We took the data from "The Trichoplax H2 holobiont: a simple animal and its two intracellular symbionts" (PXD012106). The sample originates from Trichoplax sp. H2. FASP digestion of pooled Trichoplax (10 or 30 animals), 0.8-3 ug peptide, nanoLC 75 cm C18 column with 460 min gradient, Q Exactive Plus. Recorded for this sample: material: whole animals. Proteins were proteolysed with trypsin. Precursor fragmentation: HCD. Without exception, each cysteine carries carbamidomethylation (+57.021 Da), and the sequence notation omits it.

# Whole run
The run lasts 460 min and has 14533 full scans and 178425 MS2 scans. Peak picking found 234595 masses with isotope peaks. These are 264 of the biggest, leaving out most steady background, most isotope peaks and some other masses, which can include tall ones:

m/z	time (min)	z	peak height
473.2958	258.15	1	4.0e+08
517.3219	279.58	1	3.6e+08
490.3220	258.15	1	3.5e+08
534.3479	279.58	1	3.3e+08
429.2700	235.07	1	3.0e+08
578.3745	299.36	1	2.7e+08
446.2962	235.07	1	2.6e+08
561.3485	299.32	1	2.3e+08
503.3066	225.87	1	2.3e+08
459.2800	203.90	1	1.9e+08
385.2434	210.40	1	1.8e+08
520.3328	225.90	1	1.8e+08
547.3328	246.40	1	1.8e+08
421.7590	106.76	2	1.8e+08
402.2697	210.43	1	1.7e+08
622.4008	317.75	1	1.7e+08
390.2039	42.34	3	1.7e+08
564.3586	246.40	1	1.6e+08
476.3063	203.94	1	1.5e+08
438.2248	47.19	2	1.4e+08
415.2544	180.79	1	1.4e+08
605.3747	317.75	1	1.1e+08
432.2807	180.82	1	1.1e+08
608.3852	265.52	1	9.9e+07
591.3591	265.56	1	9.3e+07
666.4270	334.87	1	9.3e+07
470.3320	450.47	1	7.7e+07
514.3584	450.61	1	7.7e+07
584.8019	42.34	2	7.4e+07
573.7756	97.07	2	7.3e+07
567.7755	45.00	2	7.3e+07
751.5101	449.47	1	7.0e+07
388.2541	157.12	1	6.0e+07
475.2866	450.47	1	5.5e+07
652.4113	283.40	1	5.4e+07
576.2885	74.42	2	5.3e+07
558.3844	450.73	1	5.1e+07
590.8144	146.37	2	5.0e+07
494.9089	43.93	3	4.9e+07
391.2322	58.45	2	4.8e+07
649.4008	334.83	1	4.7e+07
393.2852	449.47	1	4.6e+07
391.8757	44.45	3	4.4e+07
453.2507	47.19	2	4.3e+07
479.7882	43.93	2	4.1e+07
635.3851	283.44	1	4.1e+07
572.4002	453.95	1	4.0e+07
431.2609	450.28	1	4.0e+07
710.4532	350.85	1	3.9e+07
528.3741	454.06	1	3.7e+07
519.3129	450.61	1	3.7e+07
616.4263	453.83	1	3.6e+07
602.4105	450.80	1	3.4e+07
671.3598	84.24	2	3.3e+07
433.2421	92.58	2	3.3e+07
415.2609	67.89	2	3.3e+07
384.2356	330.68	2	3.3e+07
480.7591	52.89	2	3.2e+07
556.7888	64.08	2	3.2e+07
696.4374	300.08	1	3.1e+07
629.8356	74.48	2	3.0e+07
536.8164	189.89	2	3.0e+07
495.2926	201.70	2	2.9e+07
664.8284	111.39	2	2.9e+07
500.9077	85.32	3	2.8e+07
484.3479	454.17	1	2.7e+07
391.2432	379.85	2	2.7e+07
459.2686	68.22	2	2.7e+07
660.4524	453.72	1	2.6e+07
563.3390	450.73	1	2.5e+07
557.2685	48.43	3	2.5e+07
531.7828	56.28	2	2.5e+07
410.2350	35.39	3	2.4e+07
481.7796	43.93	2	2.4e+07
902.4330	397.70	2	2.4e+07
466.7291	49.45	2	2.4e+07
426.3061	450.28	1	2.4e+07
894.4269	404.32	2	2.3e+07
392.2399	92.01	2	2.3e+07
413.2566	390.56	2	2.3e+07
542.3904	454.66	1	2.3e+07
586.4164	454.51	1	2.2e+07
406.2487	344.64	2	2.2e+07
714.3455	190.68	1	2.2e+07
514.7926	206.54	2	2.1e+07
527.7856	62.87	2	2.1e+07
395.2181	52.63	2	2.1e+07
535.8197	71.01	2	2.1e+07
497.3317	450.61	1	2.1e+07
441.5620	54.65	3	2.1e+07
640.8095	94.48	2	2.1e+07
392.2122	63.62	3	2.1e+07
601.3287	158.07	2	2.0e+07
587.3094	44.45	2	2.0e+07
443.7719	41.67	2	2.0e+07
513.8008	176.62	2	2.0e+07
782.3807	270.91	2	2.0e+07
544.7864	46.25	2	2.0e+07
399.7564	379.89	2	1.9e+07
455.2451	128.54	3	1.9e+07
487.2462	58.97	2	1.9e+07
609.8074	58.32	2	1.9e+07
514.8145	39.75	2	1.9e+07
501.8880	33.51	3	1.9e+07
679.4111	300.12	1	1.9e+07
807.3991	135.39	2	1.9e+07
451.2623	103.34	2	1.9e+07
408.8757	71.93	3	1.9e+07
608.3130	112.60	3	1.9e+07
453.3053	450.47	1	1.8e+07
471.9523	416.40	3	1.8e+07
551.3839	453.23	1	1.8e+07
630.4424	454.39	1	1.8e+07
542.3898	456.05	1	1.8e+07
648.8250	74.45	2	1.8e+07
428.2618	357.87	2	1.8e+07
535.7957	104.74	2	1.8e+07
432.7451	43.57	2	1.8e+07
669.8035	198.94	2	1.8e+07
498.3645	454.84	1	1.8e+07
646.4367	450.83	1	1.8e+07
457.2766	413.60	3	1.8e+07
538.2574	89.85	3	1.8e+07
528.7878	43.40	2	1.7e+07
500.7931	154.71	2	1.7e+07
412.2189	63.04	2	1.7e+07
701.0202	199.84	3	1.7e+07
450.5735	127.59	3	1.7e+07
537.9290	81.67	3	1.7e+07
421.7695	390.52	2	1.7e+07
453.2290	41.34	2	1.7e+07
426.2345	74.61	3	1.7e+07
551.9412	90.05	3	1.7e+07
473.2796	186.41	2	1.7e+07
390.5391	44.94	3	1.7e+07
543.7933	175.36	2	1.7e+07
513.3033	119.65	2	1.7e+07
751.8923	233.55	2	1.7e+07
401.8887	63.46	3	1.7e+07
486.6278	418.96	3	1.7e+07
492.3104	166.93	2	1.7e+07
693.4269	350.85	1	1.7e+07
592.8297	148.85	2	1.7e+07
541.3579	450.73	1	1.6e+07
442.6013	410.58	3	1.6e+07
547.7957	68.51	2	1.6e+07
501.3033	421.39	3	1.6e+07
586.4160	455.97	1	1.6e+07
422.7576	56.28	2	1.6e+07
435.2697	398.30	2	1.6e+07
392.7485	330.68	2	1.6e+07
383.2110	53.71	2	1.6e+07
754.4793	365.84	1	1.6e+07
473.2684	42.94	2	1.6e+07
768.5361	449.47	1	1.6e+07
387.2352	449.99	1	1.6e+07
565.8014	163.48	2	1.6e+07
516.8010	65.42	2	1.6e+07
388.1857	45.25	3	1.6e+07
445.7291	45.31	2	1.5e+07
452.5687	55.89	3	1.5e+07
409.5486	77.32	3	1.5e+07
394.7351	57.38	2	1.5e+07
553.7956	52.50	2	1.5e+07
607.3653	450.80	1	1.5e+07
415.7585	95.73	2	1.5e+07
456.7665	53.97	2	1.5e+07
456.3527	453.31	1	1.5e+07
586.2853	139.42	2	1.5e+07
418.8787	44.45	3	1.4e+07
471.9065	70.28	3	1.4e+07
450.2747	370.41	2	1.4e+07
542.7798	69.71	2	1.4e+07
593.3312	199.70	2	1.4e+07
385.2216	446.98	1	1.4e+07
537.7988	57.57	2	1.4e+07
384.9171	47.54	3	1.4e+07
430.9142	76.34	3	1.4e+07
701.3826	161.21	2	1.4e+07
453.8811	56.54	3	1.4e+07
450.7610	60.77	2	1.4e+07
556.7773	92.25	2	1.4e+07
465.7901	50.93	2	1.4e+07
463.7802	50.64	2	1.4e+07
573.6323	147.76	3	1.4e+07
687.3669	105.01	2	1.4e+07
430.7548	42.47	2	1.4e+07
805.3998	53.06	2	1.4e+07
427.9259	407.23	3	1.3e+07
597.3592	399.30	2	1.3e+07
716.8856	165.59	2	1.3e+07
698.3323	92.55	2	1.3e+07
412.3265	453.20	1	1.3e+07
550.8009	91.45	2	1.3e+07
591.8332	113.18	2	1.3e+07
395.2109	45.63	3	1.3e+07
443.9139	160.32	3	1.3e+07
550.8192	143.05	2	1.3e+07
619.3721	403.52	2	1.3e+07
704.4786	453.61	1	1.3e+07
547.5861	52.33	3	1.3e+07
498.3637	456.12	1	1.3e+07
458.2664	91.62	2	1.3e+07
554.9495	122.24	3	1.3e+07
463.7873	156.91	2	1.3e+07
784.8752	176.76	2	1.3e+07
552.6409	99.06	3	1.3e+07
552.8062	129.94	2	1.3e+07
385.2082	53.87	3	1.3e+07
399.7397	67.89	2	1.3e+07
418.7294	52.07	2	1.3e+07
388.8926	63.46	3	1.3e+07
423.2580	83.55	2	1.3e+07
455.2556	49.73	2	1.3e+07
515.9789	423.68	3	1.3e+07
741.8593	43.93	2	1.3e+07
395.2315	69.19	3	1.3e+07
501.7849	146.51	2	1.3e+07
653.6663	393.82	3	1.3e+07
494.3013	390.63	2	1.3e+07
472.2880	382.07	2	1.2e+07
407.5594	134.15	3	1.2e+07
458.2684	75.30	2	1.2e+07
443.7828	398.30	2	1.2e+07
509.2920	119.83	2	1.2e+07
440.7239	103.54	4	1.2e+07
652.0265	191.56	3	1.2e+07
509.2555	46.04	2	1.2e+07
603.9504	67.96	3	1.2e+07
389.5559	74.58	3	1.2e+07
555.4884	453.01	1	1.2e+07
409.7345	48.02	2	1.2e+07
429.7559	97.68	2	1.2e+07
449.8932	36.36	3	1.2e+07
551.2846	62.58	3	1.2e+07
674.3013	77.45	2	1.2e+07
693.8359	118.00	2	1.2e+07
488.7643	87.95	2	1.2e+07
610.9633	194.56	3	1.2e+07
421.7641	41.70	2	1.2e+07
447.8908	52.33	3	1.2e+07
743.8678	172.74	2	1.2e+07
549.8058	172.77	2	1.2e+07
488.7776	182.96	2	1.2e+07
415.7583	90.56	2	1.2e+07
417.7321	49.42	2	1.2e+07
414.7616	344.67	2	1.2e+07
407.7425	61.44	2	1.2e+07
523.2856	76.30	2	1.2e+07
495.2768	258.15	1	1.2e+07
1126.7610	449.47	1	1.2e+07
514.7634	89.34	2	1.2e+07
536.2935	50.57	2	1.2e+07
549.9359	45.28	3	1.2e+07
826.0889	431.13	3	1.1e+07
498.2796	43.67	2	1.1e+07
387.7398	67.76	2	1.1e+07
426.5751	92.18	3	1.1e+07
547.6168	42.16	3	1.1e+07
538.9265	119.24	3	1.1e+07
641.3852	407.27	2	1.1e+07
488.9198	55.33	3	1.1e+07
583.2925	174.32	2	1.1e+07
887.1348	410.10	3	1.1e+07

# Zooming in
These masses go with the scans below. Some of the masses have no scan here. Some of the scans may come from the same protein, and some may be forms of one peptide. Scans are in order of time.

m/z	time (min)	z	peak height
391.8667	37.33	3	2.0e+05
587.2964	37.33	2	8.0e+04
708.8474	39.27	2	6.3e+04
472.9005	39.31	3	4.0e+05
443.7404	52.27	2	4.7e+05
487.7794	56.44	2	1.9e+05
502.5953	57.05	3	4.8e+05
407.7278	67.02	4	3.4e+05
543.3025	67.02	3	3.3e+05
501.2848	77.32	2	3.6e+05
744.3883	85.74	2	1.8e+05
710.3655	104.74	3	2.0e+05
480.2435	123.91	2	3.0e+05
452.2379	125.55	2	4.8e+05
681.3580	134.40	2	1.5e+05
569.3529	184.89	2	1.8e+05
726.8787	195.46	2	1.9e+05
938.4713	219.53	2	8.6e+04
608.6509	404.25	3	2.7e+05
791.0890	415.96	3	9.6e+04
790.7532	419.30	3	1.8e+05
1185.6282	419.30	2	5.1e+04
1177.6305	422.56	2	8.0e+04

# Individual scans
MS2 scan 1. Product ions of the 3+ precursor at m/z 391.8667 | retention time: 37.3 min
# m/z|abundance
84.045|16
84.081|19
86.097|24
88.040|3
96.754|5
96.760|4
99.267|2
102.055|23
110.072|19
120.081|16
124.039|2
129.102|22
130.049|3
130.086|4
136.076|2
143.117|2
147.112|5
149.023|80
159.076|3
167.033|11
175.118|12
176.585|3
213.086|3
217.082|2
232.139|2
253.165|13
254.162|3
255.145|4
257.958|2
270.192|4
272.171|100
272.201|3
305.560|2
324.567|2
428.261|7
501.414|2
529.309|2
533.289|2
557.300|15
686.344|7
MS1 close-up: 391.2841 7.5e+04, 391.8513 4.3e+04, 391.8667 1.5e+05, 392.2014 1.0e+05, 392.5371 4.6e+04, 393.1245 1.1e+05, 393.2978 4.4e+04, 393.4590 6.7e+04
Hits: {"IRTGEETDPR": "confident, 99%"}
From: EF-hand domain-containing protein (TRIADDRAFT_63505, B3RLB0, Trichoplax adhaerens)
Fragment matches:
| m/z | ion |
|---|---|
| 272.171 | y2 |
| 86.097 | imm. L/I |
| 102.055 | imm. E |
| 84.045 | imm. E-H2O |
| 557.300 | b5 |
| 253.165 | b2-NH3 |
| 175.118 | y1 |
| 428.261 | b4 |
| 686.344 | b6 |
| 270.192 | b2 |
| 255.145 | y2-NH3 |
| 88.040 | imm. D |
| 159.076 | int. TG |
| 254.162 | y2-H2O |
| 213.086 | int. DP |
| 217.082 | int. TD |
| 529.309 | a5 |

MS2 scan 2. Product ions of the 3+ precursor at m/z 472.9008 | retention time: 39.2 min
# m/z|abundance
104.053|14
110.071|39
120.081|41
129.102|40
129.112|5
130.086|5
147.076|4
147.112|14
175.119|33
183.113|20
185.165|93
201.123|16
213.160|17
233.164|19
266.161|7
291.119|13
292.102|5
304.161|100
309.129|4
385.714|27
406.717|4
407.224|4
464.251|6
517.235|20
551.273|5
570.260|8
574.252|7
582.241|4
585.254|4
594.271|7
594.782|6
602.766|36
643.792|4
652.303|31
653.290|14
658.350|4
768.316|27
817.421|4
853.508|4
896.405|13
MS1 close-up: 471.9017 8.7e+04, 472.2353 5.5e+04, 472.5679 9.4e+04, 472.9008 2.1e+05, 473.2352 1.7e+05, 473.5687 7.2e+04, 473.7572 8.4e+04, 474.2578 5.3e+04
Hits: {"LVGNHKDAYDER": "confident, 99%"}
From: EF-hand domain-containing protein (TRIADDRAFT_63505, B3RLB0, Trichoplax adhaerens)
Fragment matches:
| m/z | ion |
|---|---|
| 304.161 | y2 |
| 185.165 | a2 |
| 110.071 | imm. H |
| 602.766 | y10²⁺ |
| 175.119 | y1 |
| 652.303 | y11²⁺ |
| 768.316 | y6 |
| 517.235 | y8²⁺ |
| 213.160 | b2 |
| 653.290 | y5 |
| 896.405 | y7 |
| 266.161 | int. HK |
| 574.252 | y9²⁺ |
| 129.112 | imm. R |
| 643.792 | y11-NH3²⁺ |
| 309.129 | int. GNH |
| 817.421 | b8-H2O |
| 582.241 | y4 |

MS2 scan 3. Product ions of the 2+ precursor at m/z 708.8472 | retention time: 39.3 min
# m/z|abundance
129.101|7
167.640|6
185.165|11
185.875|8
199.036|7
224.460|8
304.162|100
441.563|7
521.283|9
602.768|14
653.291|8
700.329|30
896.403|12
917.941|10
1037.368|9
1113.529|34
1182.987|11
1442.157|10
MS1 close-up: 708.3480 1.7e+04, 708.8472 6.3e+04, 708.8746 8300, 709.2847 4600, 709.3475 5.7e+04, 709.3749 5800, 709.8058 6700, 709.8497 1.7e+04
Same neutral mass as scan 2, at another charge and at about the same time. Recurring here: that scan's y2, y5, y7 and y10²⁺.
Hits: {"LVGNHKDAYDER": "fairly confident, 90%"}
From: EF-hand domain-containing protein (TRIADDRAFT_63505, B3RLB0, Trichoplax adhaerens)
Fragment matches:
| m/z | ion |
|---|---|
| 304.162 | y2 |
| 1113.529 | b10 |
| 700.329 | precursor-NH3²⁺ |
| 602.768 | y10²⁺ |
| 896.403 | y7 |
| 185.165 | a2 |
| 521.283 | b5 |
| 653.291 | y5 |

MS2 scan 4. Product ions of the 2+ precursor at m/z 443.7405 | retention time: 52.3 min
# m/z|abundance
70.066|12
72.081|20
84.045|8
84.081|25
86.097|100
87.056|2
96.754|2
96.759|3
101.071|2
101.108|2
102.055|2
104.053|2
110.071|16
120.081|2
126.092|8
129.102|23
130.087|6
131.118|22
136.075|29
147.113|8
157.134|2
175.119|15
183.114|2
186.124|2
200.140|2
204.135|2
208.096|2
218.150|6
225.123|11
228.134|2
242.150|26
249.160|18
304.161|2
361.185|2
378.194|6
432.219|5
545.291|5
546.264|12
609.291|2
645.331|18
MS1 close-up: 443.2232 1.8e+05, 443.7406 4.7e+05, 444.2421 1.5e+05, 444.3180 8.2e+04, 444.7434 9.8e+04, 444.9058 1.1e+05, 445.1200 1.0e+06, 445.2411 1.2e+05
Hits: {"LQVNAADR": "fairly confident, 90%"}
From: FAD dependent oxidoreductase domain-containing protein (TRIADDRAFT_60336, B3S7Y1, Trichoplax adhaerens)
Fragment matches:
| m/z | ion |
|---|---|
| 86.097 | imm. L/I |
| 242.150 | b2 |
| 72.081 | imm. V |
| 645.331 | y6 |
| 175.119 | y1 |
| 546.264 | y5 |
| 225.123 | b2-NH3 |
| 84.045 | imm. Q-NH3 |
| 378.194 | y7-H2O²⁺ |
| 432.219 | y4 |
| 101.071 | imm. Q |
| 361.185 | y3 |
| 228.134 | int. QV |
| 200.140 | int. QV-CO |
| 87.056 | imm. N |

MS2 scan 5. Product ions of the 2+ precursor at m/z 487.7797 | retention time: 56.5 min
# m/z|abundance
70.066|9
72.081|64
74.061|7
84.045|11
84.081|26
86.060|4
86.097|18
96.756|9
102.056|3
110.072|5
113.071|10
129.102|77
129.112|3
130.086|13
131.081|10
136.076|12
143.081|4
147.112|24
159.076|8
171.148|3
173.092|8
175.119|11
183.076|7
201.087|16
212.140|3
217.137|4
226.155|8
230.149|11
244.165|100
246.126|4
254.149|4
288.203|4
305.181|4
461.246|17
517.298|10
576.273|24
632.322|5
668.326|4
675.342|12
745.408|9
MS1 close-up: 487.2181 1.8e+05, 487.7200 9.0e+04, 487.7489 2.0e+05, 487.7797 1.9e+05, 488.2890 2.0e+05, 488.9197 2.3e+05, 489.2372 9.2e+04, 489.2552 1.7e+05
Hits: {"TKIDVGVDK": "confident, 99%"}
From: EF-hand domain-containing protein (TRIADDRAFT_63505, B3RLB0, Trichoplax adhaerens)
Fragment matches:
| m/z | ion |
|---|---|
| 129.102 | y1-H2O |
| 72.081 | imm. V |
| 84.081 | imm. K-NH3 |
| 147.112 | y1 |
| 86.097 | imm. L/I |
| 130.086 | y1-NH3 |
| 230.149 | b2 |
| 517.298 | y5 |
| 745.408 | y7 |
| 74.061 | a1 |
| 632.322 | y6 |
| 212.140 | b2-H2O |

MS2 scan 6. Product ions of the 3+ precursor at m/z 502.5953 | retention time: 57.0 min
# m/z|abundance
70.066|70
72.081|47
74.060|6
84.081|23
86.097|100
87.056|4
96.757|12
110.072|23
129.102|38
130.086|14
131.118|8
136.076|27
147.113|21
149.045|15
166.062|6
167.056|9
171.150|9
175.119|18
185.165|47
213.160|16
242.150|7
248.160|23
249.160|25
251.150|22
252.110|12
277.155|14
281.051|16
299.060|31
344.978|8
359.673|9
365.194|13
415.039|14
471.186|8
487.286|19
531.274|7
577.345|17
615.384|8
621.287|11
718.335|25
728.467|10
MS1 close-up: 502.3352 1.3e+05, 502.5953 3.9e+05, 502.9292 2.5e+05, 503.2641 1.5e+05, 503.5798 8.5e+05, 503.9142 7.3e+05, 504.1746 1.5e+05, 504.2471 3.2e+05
Hits: {"VIIHNPNPSGNDTK": "fairly confident, 90%"}
From: Kinesin motor domain-containing protein (TRIADDRAFT_62201, B3SD45, Trichoplax adhaerens)
Fragment matches:
| m/z | ion |
|---|---|
| 86.097 | imm. L/I |
| 70.066 | imm. P |
| 72.081 | imm. V |
| 185.165 | a2 |
| 129.102 | y1-H2O |
| 718.335 | y7 |
| 110.072 | imm. H |
| 84.081 | imm. K-NH3 |
| 248.160 | y2 |
| 251.150 | int. IH |
| 147.113 | y1 |
| 577.345 | b5 |
| 213.160 | b2 |
| 130.086 | y1-NH3 |
| 365.194 | int. IHN |
| 252.110 | int. HN |
| 621.287 | y6 |
| 359.673 | y7²⁺ |
| 471.186 | int. PSGND |
| 74.060 | y1²⁺ |
| 87.056 | imm. N |

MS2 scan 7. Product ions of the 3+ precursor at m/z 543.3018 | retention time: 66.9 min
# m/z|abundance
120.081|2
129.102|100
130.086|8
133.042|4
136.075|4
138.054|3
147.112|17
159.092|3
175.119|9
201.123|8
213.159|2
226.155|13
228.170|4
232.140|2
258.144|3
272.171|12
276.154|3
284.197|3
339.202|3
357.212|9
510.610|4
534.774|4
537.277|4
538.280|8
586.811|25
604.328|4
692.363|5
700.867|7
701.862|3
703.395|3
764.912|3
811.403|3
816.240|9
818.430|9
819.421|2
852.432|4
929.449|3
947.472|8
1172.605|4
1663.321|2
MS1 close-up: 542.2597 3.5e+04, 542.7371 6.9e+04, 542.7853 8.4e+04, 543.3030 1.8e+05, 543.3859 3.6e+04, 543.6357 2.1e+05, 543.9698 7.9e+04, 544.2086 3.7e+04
Hits: {"VKEVPKEDVTNIEK": "confident, 99%"}
From: EF-hand domain-containing protein (TRIADDRAFT_63505, B3RLB0, Trichoplax adhaerens)
Fragment matches:
| m/z | ion |
|---|---|
| 129.102 | y1-H2O |
| 586.811 | y10²⁺ |
| 147.112 | y1 |
| 818.430 | y7 |
| 357.212 | b3 |
| 947.472 | y8 |
| 130.086 | y1-NH3 |
| 538.280 | y9²⁺ |
| 700.867 | y12²⁺ |
| 228.170 | b2 |
| 604.328 | y5 |
| 1172.605 | y10 |
| 703.395 | y6 |
| 339.202 | b3-H2O |
| 258.144 | y2-H2O |
| 929.449 | y8-H2O |
| 764.912 | y13²⁺ |
| 276.154 | y2 |

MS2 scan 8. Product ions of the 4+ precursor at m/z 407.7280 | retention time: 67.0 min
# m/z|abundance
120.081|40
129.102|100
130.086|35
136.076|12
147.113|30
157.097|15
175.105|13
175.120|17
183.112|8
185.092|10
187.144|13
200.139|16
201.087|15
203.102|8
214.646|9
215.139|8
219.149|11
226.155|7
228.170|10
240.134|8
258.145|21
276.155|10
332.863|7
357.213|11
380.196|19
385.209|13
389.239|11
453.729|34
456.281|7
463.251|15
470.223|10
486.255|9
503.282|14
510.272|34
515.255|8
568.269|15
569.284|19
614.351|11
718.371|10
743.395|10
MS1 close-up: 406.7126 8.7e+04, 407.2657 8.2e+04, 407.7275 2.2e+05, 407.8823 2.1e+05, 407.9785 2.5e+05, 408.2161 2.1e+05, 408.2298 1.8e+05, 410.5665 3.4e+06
The same neutral mass as scan 7, in a different charge state and at about the same time. Recurring here: that scan's b2, b3, y1 and y2.
Hits: {"VKEVPKEDVTNIEK": "confident, 99%"}
From: EF-hand domain-containing protein (TRIADDRAFT_63505, B3RLB0, Trichoplax adhaerens)
Fragment matches:
| m/z | ion |
|---|---|
| 129.102 | y1-H2O |
| 130.086 | y1-NH3 |
| 147.113 | y1 |
| 258.145 | y2-H2O |
| 463.251 | b8²⁺ |
| 503.282 | y4 |
| 357.213 | b3 |
| 389.239 | y3 |
| 470.223 | int. PKED |
| 276.155 | y2 |
| 228.170 | b2 |
| 486.255 | y4-NH3 |
| 456.281 | b4 |

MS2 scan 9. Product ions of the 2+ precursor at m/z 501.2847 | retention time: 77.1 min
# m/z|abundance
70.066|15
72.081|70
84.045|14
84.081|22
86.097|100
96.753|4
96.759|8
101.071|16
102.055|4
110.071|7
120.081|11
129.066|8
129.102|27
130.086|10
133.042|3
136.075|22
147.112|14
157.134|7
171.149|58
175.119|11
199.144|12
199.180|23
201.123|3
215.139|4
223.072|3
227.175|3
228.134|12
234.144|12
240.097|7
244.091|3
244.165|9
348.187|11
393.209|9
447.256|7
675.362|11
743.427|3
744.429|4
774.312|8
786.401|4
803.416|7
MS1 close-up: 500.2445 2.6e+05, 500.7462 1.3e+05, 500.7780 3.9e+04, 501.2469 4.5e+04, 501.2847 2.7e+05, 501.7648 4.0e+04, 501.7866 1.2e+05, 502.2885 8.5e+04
Hits: {"VVQDLVNSK": "confident, 99%"}
From: Kinesin motor domain-containing protein (TRIADDRAFT_62201, B3SD45, Trichoplax adhaerens)
Fragment matches:
| m/z | ion |
|---|---|
| 86.097 | imm. L/I |
| 72.081 | imm. V |
| 171.149 | a2 |
| 129.102 | y1-H2O |
| 84.081 | imm. K-NH3 |
| 101.071 | imm. Q |
| 147.112 | y1 |
| 84.045 | imm. Q-NH3 |
| 228.134 | int. VQ |
| 199.144 | b2 |
| 234.144 | y2 |
| 675.362 | y6 |
| 348.187 | y3 |
| 130.086 | y1-NH3 |
| 393.209 | y7-H2O²⁺ |
| 803.416 | y7 |
| 447.256 | y4 |
| 786.401 | y7-NH3 |
| 244.091 | int. QD |

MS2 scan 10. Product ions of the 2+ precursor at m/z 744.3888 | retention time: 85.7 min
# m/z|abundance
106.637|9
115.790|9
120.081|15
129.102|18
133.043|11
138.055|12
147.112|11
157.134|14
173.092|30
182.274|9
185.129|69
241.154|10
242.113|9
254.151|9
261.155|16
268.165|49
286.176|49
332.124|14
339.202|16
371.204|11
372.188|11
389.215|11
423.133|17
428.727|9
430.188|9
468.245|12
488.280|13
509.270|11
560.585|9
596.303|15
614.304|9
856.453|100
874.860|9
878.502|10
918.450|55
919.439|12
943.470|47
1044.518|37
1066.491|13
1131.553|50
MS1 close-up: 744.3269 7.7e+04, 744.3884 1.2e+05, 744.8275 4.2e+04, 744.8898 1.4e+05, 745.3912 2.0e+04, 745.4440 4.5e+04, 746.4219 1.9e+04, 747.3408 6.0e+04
Hits: {"LATASTSPEAAVQNK": "confident, 99%"}
From: Kinesin motor domain-containing protein (TRIADDRAFT_62201, B3SD45, Trichoplax adhaerens)
Fragment matches:
| m/z | ion |
|---|---|
| 856.453 | y8 |
| 185.129 | b2 |
| 1131.553 | y11 |
| 268.165 | b3-H2O |
| 286.176 | b3 |
| 943.470 | y9 |
| 1044.518 | y10 |
| 173.092 | int. AT |
| 129.102 | y1-H2O |
| 339.202 | b4-H2O |
| 261.155 | y2 |
| 596.303 | int. PEAAVQ |
| 157.134 | a2 |
| 488.280 | y4 |
| 468.245 | int. PEAAV |
| 372.188 | y3-NH3 |
| 371.204 | y7-H2O²⁺ |
| 147.112 | y1 |
| 389.215 | y3 |
| 428.727 | y8²⁺ |
| 614.304 | b7-H2O |

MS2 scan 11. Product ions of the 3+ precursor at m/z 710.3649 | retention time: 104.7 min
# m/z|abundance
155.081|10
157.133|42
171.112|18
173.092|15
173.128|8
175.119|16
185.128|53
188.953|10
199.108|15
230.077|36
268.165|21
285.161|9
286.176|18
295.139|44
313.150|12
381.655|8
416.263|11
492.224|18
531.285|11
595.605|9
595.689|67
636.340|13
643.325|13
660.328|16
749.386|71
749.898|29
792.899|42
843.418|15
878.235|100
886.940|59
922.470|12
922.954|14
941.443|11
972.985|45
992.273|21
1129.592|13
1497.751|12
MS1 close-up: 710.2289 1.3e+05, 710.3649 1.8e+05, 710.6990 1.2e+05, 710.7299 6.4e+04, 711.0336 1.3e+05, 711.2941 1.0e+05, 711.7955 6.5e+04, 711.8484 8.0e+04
Against scan 10, this peptide measures about 641.31 Da heavier. The peaks in common include scan 10's b2 and b3. Shifted by that mass, divided by the ion's charge: scan 10's y4 to 1129.592 (y9 here), y8 to 1497.751 (y13 here), y8²⁺ to 749.386 (y13²⁺ here).
Hits: {"LATASTSPEAAVQNKEDIQR": "confident, 99%"}
From: Kinesin motor domain-containing protein (TRIADDRAFT_62201, B3SD45, Trichoplax adhaerens)
Fragment matches:
| m/z | ion |
|---|---|
| 749.386 | y13²⁺ |
| 886.940 | y16²⁺ |
| 185.128 | b2 |
| 972.985 | y18²⁺ |
| 157.133 | a2 |
| 792.899 | y14²⁺ |
| 268.165 | b3-H2O |
| 171.112 | int. AV |
| 286.176 | b3 |
| 175.119 | y1 |
| 660.328 | y5 |
| 173.092 | int. AT |
| 843.418 | y15²⁺ |
| 1129.592 | y9 |
| 636.340 | y11²⁺ |
| 922.470 | y17²⁺ |
| 1497.751 | y13 |
| 416.263 | y3 |
| 531.285 | y4 |
| 155.081 | int. AT-H2O |

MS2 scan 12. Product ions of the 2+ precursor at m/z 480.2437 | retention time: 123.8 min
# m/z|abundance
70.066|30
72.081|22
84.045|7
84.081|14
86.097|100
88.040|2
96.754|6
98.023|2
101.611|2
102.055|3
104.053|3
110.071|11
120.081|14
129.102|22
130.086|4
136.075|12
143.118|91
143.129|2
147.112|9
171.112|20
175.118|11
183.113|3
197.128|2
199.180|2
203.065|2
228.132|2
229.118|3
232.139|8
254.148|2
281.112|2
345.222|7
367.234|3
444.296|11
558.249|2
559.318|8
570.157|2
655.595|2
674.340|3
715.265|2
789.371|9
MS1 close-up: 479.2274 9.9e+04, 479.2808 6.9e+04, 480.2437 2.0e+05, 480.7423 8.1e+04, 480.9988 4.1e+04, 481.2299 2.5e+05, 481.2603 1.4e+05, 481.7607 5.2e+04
Hits: {"GLDDDVIGR": "confident, 99%"}
From: EF-hand domain-containing protein (TRIADDRAFT_63505, B3RLB0, Trichoplax adhaerens)
Fragment matches:
| m/z | ion |
|---|---|
| 86.097 | imm. L/I |
| 143.118 | a2 |
| 72.081 | imm. V |
| 171.112 | b2 |
| 444.296 | y4 |
| 175.118 | y1 |
| 789.371 | y7 |
| 232.139 | y2 |
| 559.318 | y5 |
| 345.222 | y3 |
| 674.340 | y6 |
| 229.118 | int. LD |
| 88.040 | imm. D |

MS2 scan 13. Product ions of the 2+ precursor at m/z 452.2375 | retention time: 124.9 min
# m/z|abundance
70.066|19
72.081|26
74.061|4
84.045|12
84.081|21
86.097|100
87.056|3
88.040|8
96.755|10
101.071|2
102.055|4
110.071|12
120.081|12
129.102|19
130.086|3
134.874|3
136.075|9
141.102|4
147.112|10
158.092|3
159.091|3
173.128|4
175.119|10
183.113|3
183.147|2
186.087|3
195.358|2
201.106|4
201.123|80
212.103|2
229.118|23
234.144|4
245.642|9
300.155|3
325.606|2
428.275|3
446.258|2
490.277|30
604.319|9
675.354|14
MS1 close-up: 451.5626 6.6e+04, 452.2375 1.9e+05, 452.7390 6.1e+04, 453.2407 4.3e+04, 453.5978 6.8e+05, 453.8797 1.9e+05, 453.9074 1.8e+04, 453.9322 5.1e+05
Hits: {"DLANPAFR": "fairly confident, 95%"}
From: EF-hand domain-containing protein (TRIADDRAFT_63505, B3RLB0, Trichoplax adhaerens)
Fragment matches:
| m/z | ion |
|---|---|
| 86.097 | imm. L/I |
| 201.123 | a2 |
| 490.277 | y4 |
| 229.118 | b2 |
| 70.066 | imm. P |
| 675.354 | y6 |
| 120.081 | imm. F |
| 175.119 | y1 |
| 245.642 | y4²⁺ |
| 604.319 | y5 |
| 88.040 | a1 |
| 87.056 | imm. N |
| 186.087 | int. AN |
| 300.155 | b3 |
| 158.092 | y1-NH3 |
| 212.103 | int. NP |

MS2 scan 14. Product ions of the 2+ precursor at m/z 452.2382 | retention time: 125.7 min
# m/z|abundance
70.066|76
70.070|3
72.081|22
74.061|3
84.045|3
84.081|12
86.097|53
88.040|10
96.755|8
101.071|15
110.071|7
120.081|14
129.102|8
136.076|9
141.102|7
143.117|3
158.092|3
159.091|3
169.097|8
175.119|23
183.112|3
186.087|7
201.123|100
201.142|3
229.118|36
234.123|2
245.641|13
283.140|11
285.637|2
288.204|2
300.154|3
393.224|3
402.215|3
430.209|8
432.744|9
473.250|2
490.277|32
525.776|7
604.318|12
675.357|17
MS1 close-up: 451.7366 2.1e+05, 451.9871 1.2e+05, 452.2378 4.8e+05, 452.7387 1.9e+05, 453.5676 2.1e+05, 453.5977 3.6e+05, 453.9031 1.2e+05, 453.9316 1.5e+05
Same precursor as scan 13. Recurring here: scan 13's b2, b3, y1, y4, y4²⁺, y5 and y6.
Hits: {"DLANPAFR": "confident, 99%"}
From: EF-hand domain-containing protein (TRIADDRAFT_63505, B3RLB0, Trichoplax adhaerens)
Fragment matches:
| m/z | ion |
|---|---|
| 201.123 | a2 |
| 70.066 | imm. P |
| 86.097 | imm. L/I |
| 229.118 | b2 |
| 490.277 | y4 |
| 175.119 | y1 |
| 675.357 | y6 |
| 120.081 | imm. F |
| 245.641 | y4²⁺ |
| 604.318 | y5 |
| 283.140 | int. ANP |
| 88.040 | a1 |
| 430.209 | int. NPAF |
| 169.097 | int. PA |
| 186.087 | int. AN |
| 141.102 | int. PA-CO |
| 158.092 | y1-NH3 |
| 393.224 | y3 |
| 300.154 | b3 |
| 473.250 | y4-NH3 |

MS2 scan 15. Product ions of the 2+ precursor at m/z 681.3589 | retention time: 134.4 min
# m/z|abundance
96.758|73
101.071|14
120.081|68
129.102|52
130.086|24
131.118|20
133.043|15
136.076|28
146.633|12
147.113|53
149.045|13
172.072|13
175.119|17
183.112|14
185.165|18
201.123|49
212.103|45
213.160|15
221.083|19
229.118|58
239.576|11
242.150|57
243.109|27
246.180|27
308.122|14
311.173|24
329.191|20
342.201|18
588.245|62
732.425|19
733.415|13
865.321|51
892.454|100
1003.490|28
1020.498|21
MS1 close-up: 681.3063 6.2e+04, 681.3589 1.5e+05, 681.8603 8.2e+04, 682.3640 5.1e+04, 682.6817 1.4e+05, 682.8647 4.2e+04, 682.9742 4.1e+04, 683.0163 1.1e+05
Hits: {"LDIQCGTQTVVK": "confident, 99%"}
From: FAD dependent oxidoreductase domain-containing protein (TRIADDRAFT_60336, B3S7Y1, Trichoplax adhaerens)
Fragment matches:
| m/z | ion |
|---|---|
| 892.454 | y8 |
| 229.118 | b2 |
| 147.113 | y1 |
| 129.102 | y1-H2O |
| 201.123 | a2 |
| 1003.490 | y9-NH3 |
| 246.180 | y2 |
| 130.086 | y1-NH3 |
| 1020.498 | y9 |
| 732.425 | y7 |
| 342.201 | b3 |
| 133.043 | imm. C(cam) |
| 101.071 | imm. Q |

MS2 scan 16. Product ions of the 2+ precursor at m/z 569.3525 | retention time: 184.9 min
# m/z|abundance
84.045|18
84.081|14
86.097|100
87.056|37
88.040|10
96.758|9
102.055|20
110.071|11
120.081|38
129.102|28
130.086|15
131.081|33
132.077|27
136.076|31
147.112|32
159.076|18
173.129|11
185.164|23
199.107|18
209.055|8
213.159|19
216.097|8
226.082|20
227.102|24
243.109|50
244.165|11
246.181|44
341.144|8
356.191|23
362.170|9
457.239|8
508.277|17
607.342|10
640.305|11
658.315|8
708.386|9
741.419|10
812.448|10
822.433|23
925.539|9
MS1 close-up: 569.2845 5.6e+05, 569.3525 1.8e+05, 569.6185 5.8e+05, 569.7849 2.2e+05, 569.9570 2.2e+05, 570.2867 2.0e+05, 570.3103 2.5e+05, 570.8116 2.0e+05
Hits: {"IVIASITAPPR": "fairly confident, 90%"}
From: Kinesin motor domain-containing protein (TRIADDRAFT_62201, B3SD45, Trichoplax adhaerens)
Fragment matches:
| m/z | ion |
|---|---|
| 86.097 | imm. L/I |
| 185.164 | a2 |
| 213.159 | b2 |
| 812.448 | y8 |
| 741.419 | y7 |
| 925.539 | y9 |

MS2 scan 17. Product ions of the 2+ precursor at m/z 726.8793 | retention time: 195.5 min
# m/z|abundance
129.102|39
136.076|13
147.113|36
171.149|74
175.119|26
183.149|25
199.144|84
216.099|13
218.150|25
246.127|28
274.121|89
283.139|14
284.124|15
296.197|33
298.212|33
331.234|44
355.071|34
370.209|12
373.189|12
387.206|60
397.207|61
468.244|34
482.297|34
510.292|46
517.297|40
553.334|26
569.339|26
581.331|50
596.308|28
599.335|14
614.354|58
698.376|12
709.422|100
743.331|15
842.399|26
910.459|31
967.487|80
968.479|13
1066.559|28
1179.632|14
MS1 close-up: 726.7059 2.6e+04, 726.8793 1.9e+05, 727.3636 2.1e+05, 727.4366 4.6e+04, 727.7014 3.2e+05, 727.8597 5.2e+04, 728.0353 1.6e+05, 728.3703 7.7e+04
Hits: {"ICLVGPDEPTVPR": "confident, 99%"}
From: FAD dependent oxidoreductase domain-containing protein (TRIADDRAFT_60336, B3S7Y1, Trichoplax adhaerens)
Fragment matches:
| m/z | ion |
|---|---|
| 274.121 | b2 |
| 967.487 | y9 |
| 387.206 | b3 |
| 910.459 | y8 |
| 246.127 | a2 |
| 1066.559 | y10 |
| 175.119 | y1 |
| 569.339 | y5 |
| 1179.632 | y11 |
| 698.376 | y6 |
| 373.189 | int. CLV |

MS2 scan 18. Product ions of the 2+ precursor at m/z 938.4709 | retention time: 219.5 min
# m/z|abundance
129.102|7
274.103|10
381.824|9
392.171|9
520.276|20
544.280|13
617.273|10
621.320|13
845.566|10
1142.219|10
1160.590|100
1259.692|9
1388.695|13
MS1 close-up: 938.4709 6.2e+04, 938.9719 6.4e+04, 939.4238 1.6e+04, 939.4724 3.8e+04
Hits: {"GMIEWVFDIHKKDTR[Deamidated]": "doubtful, 35%", "something else": "leaning, 65%"}
From: Kinesin motor domain-containing protein (TRIADDRAFT_62201, B3SD45, Trichoplax adhaerens), if the peptide is right
Fragment matches:
| m/z | ion |
|---|---|
| 1160.590 | y9 |
| 520.276 | y4 |
| 617.273 | b5 |
| 392.171 | y3 |
| 1259.692 | y10 |

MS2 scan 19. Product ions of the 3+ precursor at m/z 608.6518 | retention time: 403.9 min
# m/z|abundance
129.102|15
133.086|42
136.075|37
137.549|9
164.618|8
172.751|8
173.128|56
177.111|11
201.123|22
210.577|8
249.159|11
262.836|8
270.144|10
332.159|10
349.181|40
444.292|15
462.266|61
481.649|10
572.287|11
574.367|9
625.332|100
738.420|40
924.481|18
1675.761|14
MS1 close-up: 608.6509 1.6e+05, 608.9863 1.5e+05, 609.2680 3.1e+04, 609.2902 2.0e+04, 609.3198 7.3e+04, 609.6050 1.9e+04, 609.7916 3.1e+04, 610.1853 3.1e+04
Hits: {"SLLEESIQDAIYLSSR": "fairly confident, 90%"}
From: Kinesin motor domain-containing protein (TRIADDRAFT_62201, B3SD45, Trichoplax adhaerens)
Fragment matches:
| m/z | ion |
|---|---|
| 625.332 | y5 |
| 462.266 | y4 |
| 173.128 | a2 |
| 738.420 | y6 |
| 349.181 | y3 |
| 136.075 | imm. Y |
| 201.123 | b2 |
| 924.481 | y8 |
| 572.287 | b5 |
| 332.159 | y3-NH3 |

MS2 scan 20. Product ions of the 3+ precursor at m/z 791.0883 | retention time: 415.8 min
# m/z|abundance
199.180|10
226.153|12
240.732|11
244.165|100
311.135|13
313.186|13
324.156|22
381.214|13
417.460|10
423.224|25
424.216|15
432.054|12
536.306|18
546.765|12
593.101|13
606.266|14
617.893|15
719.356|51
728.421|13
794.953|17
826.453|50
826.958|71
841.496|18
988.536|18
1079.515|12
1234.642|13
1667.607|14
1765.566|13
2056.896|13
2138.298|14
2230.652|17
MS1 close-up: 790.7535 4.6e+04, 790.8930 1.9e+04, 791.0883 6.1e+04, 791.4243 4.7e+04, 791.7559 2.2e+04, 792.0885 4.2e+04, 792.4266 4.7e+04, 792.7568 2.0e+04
Hits: {"MFQQALPPEVIQM[Oxidation]IIEELPK via the M+1 peak": "fairly confident, 90%"}
From: Translocase of outer mitochondrial membrane 20 (TRIADDRAFT_57314, B3RZ37, Trichoplax adhaerens)
Fragment matches:
| m/z | ion |
|---|---|
| 244.165 | y2 |
| 826.958 | y14²⁺ isotope |
| 719.356 | b6 |
| 826.453 | y14²⁺ |
| 423.224 | int. PPEV |
| 324.156 | int. PPE |
| 988.536 | y8 |
| 536.306 | int. PPEVI |
| 841.496 | y7 |
| 606.266 | b5 |
| 313.186 | int. QAL |
| 728.421 | y6 |
| 226.153 | y2-H2O |

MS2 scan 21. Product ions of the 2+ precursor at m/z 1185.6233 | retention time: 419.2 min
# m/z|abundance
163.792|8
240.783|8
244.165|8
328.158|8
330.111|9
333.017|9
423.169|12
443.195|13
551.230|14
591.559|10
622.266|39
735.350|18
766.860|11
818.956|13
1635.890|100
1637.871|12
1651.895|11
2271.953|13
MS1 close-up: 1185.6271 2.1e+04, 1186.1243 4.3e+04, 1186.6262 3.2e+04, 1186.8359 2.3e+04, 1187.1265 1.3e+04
Hits: {"M[Oxidation]FQQALPPEVIQMIIEELPK": "fairly confident, 90%"}
From: Translocase of outer mitochondrial membrane 20 (TRIADDRAFT_57314, B3RZ37, Trichoplax adhaerens)
Fragment matches:
| m/z | ion |
|---|---|
| 1635.890 | y14 |
| 622.266 | b5 |
| 735.350 | b6 |
| 551.230 | b4 |
| 423.169 | b3 |
| 244.165 | y2 |

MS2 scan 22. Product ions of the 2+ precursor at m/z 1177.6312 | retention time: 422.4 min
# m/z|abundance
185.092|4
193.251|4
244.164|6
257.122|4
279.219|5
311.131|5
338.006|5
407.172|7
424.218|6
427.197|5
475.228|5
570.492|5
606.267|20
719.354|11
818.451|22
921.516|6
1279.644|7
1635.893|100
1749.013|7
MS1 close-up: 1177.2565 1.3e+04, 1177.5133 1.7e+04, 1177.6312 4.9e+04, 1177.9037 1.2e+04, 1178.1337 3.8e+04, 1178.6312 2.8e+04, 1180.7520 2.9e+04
Compared with scan 21, the neutral mass is about 15.98 Da lighter. The peaks in common include that scan's y2 and y14. Shifted by that mass: that scan's b6 to 719.354.
Hits: {"MFQQALPPEVIQMIIEELPK": "tentative, 60%", "something else": "tentative, 40%"}
From: Translocase of outer mitochondrial membrane 20 (TRIADDRAFT_57314, B3RZ37, Trichoplax adhaerens), if the peptide is right
Fragment matches:
| m/z | ion |
|---|---|
| 1635.893 | y14 |
| 818.451 | y14²⁺ |
| 606.267 | b5 |
| 719.354 | b6 |
| 407.172 | b3 |
| 244.164 | y2 |
| 475.228 | int. FQQA |
| 257.122 | int. QQ |

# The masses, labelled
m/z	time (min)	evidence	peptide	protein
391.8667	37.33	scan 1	IRTGEETDPR	EF-hand domain-containing protein (B3RLB0)
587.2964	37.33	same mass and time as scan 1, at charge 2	IRTGEETDPR	EF-hand domain-containing protein (B3RLB0)
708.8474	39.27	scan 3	LVGNHKDAYDER	EF-hand domain-containing protein (B3RLB0)
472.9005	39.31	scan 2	LVGNHKDAYDER	EF-hand domain-containing protein (B3RLB0)
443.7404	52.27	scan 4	LQVNAADR	FAD dependent oxidoreductase domain-containing protein (B3S7Y1)
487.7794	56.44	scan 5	TKIDVGVDK	EF-hand domain-containing protein (B3RLB0)
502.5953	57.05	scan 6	VIIHNPNPSGNDTK	Kinesin motor domain-containing protein (B3SD45)
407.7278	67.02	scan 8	VKEVPKEDVTNIEK	EF-hand domain-containing protein (B3RLB0)
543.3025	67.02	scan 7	VKEVPKEDVTNIEK	EF-hand domain-containing protein (B3RLB0)
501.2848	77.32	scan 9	VVQDLVNSK	Kinesin motor domain-containing protein (B3SD45)
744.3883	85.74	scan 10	LATASTSPEAAVQNK	Kinesin motor domain-containing protein (B3SD45)
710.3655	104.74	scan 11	LATASTSPEAAVQNKEDIQR	Kinesin motor domain-containing protein (B3SD45)
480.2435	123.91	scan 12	GLDDDVIGR	EF-hand domain-containing protein (B3RLB0)
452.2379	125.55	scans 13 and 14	DLANPAFR	EF-hand domain-containing protein (B3RLB0)
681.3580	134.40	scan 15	LDIQCGTQTVVK	FAD dependent oxidoreductase domain-containing protein (B3S7Y1)
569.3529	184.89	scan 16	IVIASITAPPR	Kinesin motor domain-containing protein (B3SD45)
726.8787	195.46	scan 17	ICLVGPDEPTVPR	FAD dependent oxidoreductase domain-containing protein (B3S7Y1)
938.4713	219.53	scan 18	GMIEWVFDIHKKDTR[Deamidated] (only a guess)	Kinesin motor domain-containing protein (B3SD45), if the peptide is right
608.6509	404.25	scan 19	SLLEESIQDAIYLSSR	Kinesin motor domain-containing protein (B3SD45)
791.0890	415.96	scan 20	MFQQALPPEVIQM[Oxidation]IIEELPK via the M+1 peak	Translocase of outer mitochondrial membrane 20 (B3RZ37)
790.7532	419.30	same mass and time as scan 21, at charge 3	M[Oxidation]FQQALPPEVIQMIIEELPK	Translocase of outer mitochondrial membrane 20 (B3RZ37)
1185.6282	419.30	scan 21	M[Oxidation]FQQALPPEVIQMIIEELPK	Translocase of outer mitochondrial membrane 20 (B3RZ37)
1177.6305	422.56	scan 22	MFQQALPPEVIQMIIEELPK (uncertain)	Translocase of outer mitochondrial membrane 20 (B3RZ37), if the peptide is right

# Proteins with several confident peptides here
- Scans 1, 2, 3, 5, 7, 8, 12, 13 and 14: 6 peptides of EF-hand domain-containing protein (TRIADDRAFT_63505, B3RLB0, Trichoplax adhaerens). These scans cover residues 33-55, 118-134, 312-323 and 405-414 of its 415 residues.
- Scans 4, 15 and 17: 3 peptides of FAD dependent oxidoreductase domain-containing protein (TRIADDRAFT_60336, B3S7Y1, Trichoplax adhaerens). These scans cover residues 37-49 and 235-254 of its 413 residues.
- Scans 6, 9, 10, 11, 16 and 19: 6 peptides of Kinesin motor domain-containing protein (TRIADDRAFT_62201, B3SD45, Trichoplax adhaerens). These scans cover residues 21-34, 164-174, 196-204, 288-307 and 599-614 of its 647 residues. Scan 18 may belong here too.